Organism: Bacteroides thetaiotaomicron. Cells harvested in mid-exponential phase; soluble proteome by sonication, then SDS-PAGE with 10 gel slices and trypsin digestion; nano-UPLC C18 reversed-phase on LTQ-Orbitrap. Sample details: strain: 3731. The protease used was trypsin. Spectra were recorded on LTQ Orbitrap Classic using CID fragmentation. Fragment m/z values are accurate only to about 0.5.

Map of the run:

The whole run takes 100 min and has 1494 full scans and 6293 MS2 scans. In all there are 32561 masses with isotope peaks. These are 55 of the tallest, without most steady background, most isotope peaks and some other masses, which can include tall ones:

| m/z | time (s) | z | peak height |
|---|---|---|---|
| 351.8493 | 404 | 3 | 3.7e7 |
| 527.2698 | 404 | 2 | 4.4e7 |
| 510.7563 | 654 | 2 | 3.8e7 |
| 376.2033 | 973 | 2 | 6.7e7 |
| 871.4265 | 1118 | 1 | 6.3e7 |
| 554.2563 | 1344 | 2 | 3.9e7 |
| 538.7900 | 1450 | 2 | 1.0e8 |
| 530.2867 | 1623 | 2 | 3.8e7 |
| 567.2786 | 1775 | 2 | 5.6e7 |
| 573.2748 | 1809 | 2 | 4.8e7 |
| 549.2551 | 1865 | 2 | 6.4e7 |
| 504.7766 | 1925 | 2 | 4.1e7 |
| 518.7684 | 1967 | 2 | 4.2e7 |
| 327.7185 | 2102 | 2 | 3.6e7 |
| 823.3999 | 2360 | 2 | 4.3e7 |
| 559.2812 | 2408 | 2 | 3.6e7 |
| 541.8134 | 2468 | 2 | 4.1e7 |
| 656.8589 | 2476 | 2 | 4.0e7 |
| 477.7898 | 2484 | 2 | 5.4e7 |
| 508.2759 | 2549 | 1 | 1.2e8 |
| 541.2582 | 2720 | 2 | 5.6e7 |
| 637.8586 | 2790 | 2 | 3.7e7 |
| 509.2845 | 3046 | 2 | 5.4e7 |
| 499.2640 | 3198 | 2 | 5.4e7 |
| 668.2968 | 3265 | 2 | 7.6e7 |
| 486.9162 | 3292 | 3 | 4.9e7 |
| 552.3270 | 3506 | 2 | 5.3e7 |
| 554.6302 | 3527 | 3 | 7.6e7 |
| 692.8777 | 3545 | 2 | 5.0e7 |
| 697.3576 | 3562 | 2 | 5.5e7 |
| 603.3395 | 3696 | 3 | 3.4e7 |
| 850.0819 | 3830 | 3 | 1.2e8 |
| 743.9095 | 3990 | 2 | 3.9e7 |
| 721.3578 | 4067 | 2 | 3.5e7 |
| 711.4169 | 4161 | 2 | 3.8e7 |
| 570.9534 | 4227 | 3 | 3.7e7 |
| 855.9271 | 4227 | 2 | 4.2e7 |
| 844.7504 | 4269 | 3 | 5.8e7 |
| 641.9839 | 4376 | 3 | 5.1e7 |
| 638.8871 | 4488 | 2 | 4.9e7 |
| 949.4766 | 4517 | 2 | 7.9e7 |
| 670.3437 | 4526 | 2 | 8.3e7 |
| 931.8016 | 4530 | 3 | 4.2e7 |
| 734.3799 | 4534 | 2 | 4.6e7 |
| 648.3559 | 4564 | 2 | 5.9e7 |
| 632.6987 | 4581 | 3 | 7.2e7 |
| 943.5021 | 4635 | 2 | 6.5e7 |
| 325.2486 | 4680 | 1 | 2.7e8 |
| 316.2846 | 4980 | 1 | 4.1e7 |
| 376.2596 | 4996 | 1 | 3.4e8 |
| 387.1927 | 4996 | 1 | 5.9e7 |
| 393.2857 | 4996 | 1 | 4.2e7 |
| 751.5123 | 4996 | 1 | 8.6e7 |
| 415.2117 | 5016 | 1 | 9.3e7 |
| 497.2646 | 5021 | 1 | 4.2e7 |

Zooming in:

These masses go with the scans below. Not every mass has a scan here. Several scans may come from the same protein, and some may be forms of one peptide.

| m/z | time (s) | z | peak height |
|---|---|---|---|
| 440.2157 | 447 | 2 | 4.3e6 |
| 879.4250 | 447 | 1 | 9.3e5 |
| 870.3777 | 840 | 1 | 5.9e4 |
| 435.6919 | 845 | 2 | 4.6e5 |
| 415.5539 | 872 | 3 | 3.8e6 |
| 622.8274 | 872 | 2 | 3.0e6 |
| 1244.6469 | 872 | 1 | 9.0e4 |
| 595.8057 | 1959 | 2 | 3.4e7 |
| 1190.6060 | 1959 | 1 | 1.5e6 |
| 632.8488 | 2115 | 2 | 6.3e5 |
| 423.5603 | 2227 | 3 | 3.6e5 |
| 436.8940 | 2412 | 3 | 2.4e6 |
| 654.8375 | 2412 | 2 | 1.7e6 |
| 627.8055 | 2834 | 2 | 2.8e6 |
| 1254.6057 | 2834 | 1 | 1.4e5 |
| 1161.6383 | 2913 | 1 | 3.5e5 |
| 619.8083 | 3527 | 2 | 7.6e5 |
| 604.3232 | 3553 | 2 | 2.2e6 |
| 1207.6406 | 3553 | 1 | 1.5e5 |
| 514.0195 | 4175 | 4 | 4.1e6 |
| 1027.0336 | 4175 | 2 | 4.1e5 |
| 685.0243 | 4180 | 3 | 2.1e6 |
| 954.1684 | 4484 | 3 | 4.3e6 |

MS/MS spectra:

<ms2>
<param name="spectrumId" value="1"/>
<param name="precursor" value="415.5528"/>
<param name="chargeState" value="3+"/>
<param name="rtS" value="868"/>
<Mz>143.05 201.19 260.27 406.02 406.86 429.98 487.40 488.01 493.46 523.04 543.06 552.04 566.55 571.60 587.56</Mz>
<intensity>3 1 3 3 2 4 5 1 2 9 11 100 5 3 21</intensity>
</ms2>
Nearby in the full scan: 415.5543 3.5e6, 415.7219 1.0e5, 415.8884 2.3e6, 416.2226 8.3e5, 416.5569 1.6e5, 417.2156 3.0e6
Peaks accounted for: 260.27 -> y2 +LK, 429.98 -> y7^2+, 487.40 -> y8^2+ +D, 552.04 -> y9^2+ +E, 587.56 -> y10^2+ +A, 143.05 -> b2 +AA, 493.46 -> b9^2+, 543.06 -> y9-18^2+
Peptide matches:
- AAEDVNKQELK (very strong)
Source protein: Discoidin domain-containing protein (KHY35_18850, A0A943HT52)

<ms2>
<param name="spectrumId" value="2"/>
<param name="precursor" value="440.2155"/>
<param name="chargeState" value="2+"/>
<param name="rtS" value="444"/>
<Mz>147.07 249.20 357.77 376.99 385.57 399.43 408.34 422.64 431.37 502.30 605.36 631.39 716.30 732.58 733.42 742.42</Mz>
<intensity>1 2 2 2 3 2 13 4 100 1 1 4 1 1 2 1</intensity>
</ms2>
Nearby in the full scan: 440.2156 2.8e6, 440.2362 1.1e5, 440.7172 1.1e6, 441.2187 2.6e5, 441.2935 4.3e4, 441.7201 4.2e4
Peaks accounted for: 631.39 -> y5, 249.20 -> b2 +M(+15.99)T, 605.36 -> b5 +ENL, 733.42 -> b6 +Q, 431.37 -> precursor-18^2+
Peptide matches:
- M(+15.99)TENLQK (very strong)
Source protein: Ferritin (DW011_06335, A0A0P0ESW6)

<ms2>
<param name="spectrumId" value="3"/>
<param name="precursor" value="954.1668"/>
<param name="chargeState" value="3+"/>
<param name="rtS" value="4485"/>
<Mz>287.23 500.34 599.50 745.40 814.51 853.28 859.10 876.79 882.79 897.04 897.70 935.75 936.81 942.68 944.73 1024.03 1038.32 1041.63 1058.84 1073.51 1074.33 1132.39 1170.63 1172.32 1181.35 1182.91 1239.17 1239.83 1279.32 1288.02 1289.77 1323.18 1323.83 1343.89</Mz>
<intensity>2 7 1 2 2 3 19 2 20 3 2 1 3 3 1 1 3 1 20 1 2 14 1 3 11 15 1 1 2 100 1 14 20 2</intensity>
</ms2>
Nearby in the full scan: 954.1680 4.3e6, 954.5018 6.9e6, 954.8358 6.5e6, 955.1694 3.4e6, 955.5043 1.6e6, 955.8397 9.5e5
Peaks accounted for: 500.34 -> y4, 814.51 -> y7 +TNV, 942.68 -> y8 +Q, 1041.63 -> y9 +V, 897.04 -> y16^2+, 1058.84 -> y19^2+ +PLL, 1132.39 -> y20^2+ +F, 1182.91 -> y21^2+ +T, 1288.02 -> y23^2+ +PI, 859.10 -> y23^3+, 1323.18 -> y24^2+ +A, 882.79 -> y24^3+, 287.23 -> b3 +SQA, 1181.35 -> b22^2+, 1172.32 -> b22-18^2+
Peptide matches:
- SQAPITFPLLGGEHEIEVQTNVPLDR (very strong)
Source protein: Discoidin domain-containing protein (KHY35_18850, A0A943HT52)

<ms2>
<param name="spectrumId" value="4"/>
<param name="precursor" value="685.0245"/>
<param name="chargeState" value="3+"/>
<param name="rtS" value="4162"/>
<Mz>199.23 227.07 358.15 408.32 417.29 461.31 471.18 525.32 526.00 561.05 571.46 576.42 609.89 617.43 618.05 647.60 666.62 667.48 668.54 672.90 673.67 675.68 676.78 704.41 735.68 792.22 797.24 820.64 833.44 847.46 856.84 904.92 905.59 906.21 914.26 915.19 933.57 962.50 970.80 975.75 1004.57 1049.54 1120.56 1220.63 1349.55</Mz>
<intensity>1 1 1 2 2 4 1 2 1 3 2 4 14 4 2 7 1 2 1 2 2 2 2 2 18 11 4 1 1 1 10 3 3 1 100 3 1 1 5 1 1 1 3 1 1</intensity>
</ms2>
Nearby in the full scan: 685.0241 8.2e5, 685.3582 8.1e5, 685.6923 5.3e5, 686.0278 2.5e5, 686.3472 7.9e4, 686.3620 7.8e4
Peaks accounted for: 461.31 -> y4, 576.42 -> y5 +D, 704.41 -> y6 +K, 1049.54 -> y9 +SEE, 1120.56 -> y10 +A, 561.05 -> y10^2+, 617.43 -> y11^2+ +L, 735.68 -> y13^2+ +VH, 792.22 -> y14^2+ +L, 856.84 -> y15^2+ +E, 914.26 -> y16^2+ +D, 609.89 -> y16^3+, 970.80 -> y17^2+ +I, 647.60 -> y17^3+, 675.68 -> b12^2+, 797.24 -> b14^2+ +KD, 904.92 -> y16-18^2+
Peptide matches:
- LIDELVHLASEEKDNATR (very strong)
Source protein: Ferritin (DW011_06335, A0A0P0ESW6)

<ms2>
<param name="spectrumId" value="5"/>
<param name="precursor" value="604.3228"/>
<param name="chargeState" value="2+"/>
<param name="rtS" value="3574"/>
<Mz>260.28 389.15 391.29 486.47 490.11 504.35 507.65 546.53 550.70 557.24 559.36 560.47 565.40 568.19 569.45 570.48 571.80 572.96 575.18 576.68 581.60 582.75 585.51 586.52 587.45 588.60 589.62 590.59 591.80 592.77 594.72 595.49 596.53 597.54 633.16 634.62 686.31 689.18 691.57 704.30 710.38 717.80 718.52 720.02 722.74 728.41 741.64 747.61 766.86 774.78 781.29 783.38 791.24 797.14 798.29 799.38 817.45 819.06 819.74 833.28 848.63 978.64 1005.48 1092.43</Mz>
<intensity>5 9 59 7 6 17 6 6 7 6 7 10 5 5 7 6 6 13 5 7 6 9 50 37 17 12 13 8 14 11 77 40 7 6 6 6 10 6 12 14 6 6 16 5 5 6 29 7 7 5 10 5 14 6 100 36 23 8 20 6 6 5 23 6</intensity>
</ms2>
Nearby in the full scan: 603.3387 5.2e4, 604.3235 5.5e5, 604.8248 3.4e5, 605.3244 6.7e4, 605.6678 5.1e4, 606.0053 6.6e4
Peaks accounted for: 391.29 -> y3 +PFK, 504.35 -> y4 +I, 718.52 -> y6 +IT, 1005.48 -> y9 +GET, 260.28 -> b3 +AMG, 389.15 -> b4 +E, 490.11 -> b5 +T, 704.30 -> b7 +IT, 817.45 -> b8 +I, 686.31 -> b7-18
Peptide matches:
- AMGETITIPFK (very strong)
Source protein: Discoidin domain-containing protein (KHY35_18850, A0A943HT52)

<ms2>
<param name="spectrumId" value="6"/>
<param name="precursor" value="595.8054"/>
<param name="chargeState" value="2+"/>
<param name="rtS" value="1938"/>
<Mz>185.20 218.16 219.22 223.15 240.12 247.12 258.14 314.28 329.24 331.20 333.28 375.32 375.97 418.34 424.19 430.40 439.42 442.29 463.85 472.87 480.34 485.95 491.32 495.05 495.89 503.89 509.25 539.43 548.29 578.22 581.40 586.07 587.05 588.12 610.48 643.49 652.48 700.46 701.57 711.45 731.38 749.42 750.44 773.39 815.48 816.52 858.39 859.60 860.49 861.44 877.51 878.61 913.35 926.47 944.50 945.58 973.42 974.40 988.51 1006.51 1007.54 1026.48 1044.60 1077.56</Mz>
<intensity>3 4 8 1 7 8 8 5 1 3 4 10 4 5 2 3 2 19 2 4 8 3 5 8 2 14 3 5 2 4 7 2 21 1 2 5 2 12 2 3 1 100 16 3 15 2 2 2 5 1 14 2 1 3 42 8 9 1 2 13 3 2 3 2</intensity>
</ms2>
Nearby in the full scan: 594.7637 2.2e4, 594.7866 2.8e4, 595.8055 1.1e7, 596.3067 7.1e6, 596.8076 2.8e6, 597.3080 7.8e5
Peaks accounted for: 218.16 -> y2 +AK, 333.28 -> y3 +D, 480.34 -> y4 +F, 581.40 -> y5 +T, 652.48 -> y6 +A, 749.42 -> y7 +P, 375.32 -> y7^2+, 877.51 -> y8 +Q, 1006.51 -> y9 +E, 503.89 -> y9^2+, 1077.56 -> y10 +A, 185.20 -> b2 +LA, 314.28 -> b3 +E, 442.29 -> b4 +Q, 711.45 -> b7 +PAT, 858.39 -> b8 +F, 973.42 -> b9 +D, 1044.60 -> b10 +A, 860.49 -> y8-17, 988.51 -> y9-18, 424.19 -> b4-18, 587.05 -> precursor-18^2+, 750.44 -> y7 13C, 861.44 -> y8-17 13C, 878.61 -> y8 13C, 974.40 -> b9 13C, 1007.54 -> y9 13C
Peptide matches:
- LAEQPATFDAK (very strong)
Source protein: Discoidin domain-containing protein (KHY35_18850, A0A943HT52)

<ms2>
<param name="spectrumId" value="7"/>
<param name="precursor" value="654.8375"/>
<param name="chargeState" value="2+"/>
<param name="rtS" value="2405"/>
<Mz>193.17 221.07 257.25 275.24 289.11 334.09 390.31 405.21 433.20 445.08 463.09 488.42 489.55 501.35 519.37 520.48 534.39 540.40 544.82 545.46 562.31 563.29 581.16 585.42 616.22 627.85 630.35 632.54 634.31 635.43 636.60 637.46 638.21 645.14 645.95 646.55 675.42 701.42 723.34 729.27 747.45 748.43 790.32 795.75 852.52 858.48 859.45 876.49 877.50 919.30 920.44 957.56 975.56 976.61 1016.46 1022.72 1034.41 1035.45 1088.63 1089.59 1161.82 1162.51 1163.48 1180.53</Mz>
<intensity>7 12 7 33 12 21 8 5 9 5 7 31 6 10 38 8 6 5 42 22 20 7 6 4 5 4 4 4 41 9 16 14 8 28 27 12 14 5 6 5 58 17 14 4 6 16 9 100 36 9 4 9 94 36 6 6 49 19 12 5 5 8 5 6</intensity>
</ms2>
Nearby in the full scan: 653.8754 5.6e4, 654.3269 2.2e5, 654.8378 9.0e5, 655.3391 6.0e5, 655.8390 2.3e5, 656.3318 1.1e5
Peaks accounted for: 275.24 -> y2 +KK, 390.31 -> y3 +D, 519.37 -> y4 +E, 634.31 -> y5 +D, 747.45 -> y6 +I, 876.49 -> y7 +E, 975.56 -> y8 +V, 488.42 -> y8^2+, 1088.63 -> y9 +I, 544.82 -> y9^2+, 221.07 -> b2 +GY, 334.09 -> b3 +I, 433.20 -> b4 +V, 562.31 -> b5 +E, 675.42 -> b6 +I, 790.32 -> b7 +D, 1034.41 -> b9 +ED, 1162.51 -> b10 +K, 257.25 -> y2-18, 501.35 -> y4-18, 858.48 -> y7-18, 957.56 -> y8-18, 1016.46 -> b9-18, 193.17 -> a2, 405.21 -> a4, 534.39 -> a5, 520.48 -> y4 13C, 563.29 -> b5 13C, 635.43 -> y5 13C, 748.43 -> y6 13C, 877.50 -> y7 13C, 976.61 -> y8 13C, 1035.45 -> b9 13C, 1089.59 -> y9 13C, 1163.48 -> b10 13C
Peptide matches:
- GYIVEIDEDKK (very strong)
Source protein: Discoidin domain-containing protein (KHY35_18850, A0A943HT52)

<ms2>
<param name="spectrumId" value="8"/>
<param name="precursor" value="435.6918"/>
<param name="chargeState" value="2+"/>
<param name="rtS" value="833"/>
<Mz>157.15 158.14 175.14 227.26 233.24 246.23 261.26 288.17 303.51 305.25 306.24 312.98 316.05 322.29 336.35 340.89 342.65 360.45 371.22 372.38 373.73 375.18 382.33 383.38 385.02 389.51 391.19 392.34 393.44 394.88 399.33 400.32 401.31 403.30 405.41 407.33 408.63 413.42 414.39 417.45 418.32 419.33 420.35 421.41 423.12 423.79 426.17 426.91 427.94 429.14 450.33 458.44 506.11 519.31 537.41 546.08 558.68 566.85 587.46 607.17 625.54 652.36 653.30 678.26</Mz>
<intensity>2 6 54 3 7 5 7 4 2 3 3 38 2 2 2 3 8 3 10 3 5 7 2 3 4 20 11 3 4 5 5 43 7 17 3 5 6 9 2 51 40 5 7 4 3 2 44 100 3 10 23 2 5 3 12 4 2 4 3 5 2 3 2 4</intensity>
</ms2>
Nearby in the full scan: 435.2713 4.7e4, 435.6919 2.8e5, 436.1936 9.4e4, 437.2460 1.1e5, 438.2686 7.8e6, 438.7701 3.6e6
Peaks accounted for: 175.14 -> y1 +R, 246.23 -> y2 +A, 450.33 -> y4 +GM(+15.99), 537.41 -> y5 +S, 371.22 -> y7^2+ +GF, 519.31 -> y5-18, 403.30 -> b4-18, 678.26 -> b7-18, 426.91 -> precursor-18^2+
Peptide matches:
- EGFSGM(+15.99)AR (very strong)
Source protein: Ferritin (DW011_06335, A0A0P0ESW6)

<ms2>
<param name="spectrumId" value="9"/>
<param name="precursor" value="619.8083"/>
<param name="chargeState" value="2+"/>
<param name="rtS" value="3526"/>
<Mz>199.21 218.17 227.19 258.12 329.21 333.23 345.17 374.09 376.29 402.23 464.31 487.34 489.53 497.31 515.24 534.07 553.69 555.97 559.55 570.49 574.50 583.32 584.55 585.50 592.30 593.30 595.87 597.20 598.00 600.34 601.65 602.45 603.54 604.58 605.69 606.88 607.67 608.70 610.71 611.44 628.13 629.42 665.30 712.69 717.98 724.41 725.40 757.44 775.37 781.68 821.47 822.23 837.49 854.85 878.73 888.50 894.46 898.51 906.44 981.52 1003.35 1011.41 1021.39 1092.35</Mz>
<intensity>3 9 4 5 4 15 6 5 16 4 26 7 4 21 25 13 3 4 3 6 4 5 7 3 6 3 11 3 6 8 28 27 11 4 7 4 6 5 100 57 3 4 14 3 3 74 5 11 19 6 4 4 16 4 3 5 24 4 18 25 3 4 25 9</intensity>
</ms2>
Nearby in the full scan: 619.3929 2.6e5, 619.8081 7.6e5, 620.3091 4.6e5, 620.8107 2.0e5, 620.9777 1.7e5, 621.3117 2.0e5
Peaks accounted for: 218.17 -> y2 +AK, 333.23 -> y3 +D, 464.31 -> y4 +M, 724.41 -> y6 +LF, 837.49 -> y7 +I, 894.46 -> y8 +G, 981.52 -> y9 +S, 555.97 -> y10^2+ +E, 258.12 -> b3 +AGE, 345.17 -> b4 +S, 402.23 -> b5 +G, 515.24 -> b6 +I, 775.37 -> b8 +LF, 906.44 -> b9 +M, 1021.39 -> b10 +D, 497.31 -> b6-18, 757.44 -> b8-18, 888.50 -> b9-18, 374.09 -> a5, 600.34 -> a7, 610.71 -> precursor-18^2+, 725.40 -> y6 13C
Peptide matches:
- AGESGILFMDAK (very strong)
Source protein: Ferritin (DW011_06335, A0A0P0ESW6)

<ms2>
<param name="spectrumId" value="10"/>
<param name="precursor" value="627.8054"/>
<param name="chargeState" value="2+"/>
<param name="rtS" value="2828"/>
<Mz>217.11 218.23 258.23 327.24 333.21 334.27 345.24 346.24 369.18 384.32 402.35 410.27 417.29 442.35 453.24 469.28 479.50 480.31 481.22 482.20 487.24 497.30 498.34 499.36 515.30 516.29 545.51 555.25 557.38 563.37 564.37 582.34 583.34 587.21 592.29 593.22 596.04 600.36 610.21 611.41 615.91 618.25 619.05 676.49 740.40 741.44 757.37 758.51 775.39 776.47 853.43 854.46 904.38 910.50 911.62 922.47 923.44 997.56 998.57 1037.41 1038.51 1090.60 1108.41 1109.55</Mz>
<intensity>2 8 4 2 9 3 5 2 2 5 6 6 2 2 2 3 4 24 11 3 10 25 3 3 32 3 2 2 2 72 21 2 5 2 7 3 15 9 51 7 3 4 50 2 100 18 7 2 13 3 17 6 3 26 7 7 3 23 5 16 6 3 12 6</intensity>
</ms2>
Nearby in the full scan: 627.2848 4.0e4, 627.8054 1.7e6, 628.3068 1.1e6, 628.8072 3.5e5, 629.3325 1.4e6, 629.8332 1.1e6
Compared with scan 9, the neutral mass is about 15.99 Da heavier. Shared peaks include that scan's b3, b4, b6, b8, y2 and y3. Moved by the same mass: scan 9's b9 to 922.47, b10 to 1037.41, y4 to 480.31, y6 to 740.40, y7 to 853.43.
Peaks accounted for: 218.23 -> y2 +AK, 333.21 -> y3 +D, 480.31 -> y4 +M(+15.99), 740.40 -> y6 +LF, 853.43 -> y7 +I, 910.50 -> y8 +G, 997.56 -> y9 +S, 499.36 -> y9^2+, 592.29 -> y11^2+ +GE, 258.23 -> b3 +AGE, 345.24 -> b4 +S, 515.30 -> b6 +GI, 775.39 -> b8 +LF, 922.47 -> b9 +M(+15.99), 1037.41 -> b10 +D, 1108.41 -> b11 +A, 327.24 -> b4-18, 384.32 -> b5-18, 497.30 -> b6-18, 757.37 -> b8-18, 904.38 -> b9-18, 1090.60 -> b11-18, 487.24 -> a6, 600.36 -> a7, 610.21 -> y5-17 or b7-18, 619.05 -> precursor-18^2+, 498.34 -> b6-18 13C, 516.29 -> b6 13C, 741.44 -> y6 13C, 758.51 -> b8-18 13C, 776.47 -> b8 13C, 854.46 -> y7 13C, 911.62 -> y8 13C, 923.44 -> b9 13C, 998.57 -> y9 13C, 1038.51 -> b10 13C
Peptide matches:
- AGESGILFM(+15.99)DAK (very strong)
Source protein: Ferritin (DW011_06335, A0A0P0ESW6)

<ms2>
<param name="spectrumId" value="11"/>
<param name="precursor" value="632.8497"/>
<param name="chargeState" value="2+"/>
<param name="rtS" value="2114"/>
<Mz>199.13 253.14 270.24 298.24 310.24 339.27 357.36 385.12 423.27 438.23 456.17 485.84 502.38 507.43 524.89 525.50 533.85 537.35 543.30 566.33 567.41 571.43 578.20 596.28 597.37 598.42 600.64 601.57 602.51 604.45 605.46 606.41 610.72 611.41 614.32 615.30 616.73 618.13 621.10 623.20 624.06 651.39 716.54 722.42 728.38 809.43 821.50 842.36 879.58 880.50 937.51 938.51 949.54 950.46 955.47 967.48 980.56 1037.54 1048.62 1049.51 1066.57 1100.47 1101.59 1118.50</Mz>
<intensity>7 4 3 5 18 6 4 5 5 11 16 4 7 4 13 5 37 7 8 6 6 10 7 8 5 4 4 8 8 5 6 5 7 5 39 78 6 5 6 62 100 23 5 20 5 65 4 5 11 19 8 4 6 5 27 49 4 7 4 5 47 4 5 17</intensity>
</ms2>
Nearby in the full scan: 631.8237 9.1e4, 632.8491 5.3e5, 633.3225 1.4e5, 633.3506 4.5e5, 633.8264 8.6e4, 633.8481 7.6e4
Peaks accounted for: 310.24 -> y2 +YK, 423.27 -> y3 +I, 537.35 -> y4 +N, 651.39 -> y5 +N, 722.42 -> y6 +A, 809.43 -> y7 +S, 880.50 -> y8 +A, 967.48 -> y9 +S, 1066.57 -> y10 +V, 533.85 -> y10^2+, 199.13 -> b2 +VV, 298.24 -> b3 +V, 385.12 -> b4 +S, 456.17 -> b5 +A, 543.30 -> b6 +S, 614.32 -> b7 +A, 728.38 -> b8 +N, 842.36 -> b9 +N, 955.47 -> b10 +I, 1118.50 -> b11 +Y, 949.54 -> y9-18, 1048.62 -> y10-18, 1049.51 -> y10-17, 524.89 -> y10-18^2+, 438.23 -> b5-18, 596.28 -> b7-18, 937.51 -> b10-18, 1101.59 -> b11-17, 270.24 -> a3, 624.06 -> precursor-18^2+
Peptide matches:
- VVVSASANNIYK (very strong)
Source protein: Discoidin domain-containing protein (KHY35_18850, A0A943HT52)

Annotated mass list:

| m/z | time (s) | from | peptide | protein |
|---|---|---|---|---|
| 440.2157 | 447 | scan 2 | M(+15.99)TENLQK | Ferritin (A0A0P0ESW6) |
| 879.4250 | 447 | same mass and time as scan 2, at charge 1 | M(+15.99)TENLQK | Ferritin (A0A0P0ESW6) |
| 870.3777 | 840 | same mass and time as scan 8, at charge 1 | EGFSGM(+15.99)AR | Ferritin (A0A0P0ESW6) |
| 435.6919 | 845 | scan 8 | EGFSGM(+15.99)AR | Ferritin (A0A0P0ESW6) |
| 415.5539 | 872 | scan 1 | AAEDVNKQELK | Discoidin domain-containing protein (A0A943HT52) |
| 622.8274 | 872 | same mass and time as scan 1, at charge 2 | AAEDVNKQELK | Discoidin domain-containing protein (A0A943HT52) |
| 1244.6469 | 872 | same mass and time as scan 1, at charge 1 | AAEDVNKQELK | Discoidin domain-containing protein (A0A943HT52) |
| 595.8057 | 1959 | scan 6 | LAEQPATFDAK | Discoidin domain-containing protein (A0A943HT52) |
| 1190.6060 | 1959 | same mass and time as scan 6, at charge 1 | LAEQPATFDAK | Discoidin domain-containing protein (A0A943HT52) |
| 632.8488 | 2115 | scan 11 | VVVSASANNIYK | Discoidin domain-containing protein (A0A943HT52) |
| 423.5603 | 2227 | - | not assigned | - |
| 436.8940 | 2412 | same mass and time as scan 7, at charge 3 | GYIVEIDEDKK | Discoidin domain-containing protein (A0A943HT52) |
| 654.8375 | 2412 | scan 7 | GYIVEIDEDKK | Discoidin domain-containing protein (A0A943HT52) |
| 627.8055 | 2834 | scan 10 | AGESGILFM(+15.99)DAK | Ferritin (A0A0P0ESW6) |
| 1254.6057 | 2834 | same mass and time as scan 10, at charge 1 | AGESGILFM(+15.99)DAK | Ferritin (A0A0P0ESW6) |
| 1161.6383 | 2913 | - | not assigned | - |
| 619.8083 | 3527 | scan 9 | AGESGILFMDAK | Ferritin (A0A0P0ESW6) |
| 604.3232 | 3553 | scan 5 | AMGETITIPFK | Discoidin domain-containing protein (A0A943HT52) |
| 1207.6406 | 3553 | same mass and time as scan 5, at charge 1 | AMGETITIPFK | Discoidin domain-containing protein (A0A943HT52) |
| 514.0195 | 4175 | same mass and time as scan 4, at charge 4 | LIDELVHLASEEKDNATR | Ferritin (A0A0P0ESW6) |
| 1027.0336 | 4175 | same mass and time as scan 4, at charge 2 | LIDELVHLASEEKDNATR | Ferritin (A0A0P0ESW6) |
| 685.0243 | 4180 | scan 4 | LIDELVHLASEEKDNATR | Ferritin (A0A0P0ESW6) |
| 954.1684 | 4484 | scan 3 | SQAPITFPLLGGEHEIEVQTNVPLDR | Discoidin domain-containing protein (A0A943HT52) |

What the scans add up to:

- Scans 1, 3, 5, 6, 7 and 11: 6 peptides of Discoidin domain-containing protein (KHY35_18850, A0A943HT52). These scans cover residues 44-69, 88-99, 173-183, 186-196, 234-244 and 250-260 of its 614 residues.
- Scans 2, 4, 8, 9 and 10: 4 peptides of Ferritin (DW011_06335, A0A0P0ESW6). These scans cover residues 1-7, 33-40, 99-116 and 143-154 of its 160 residues.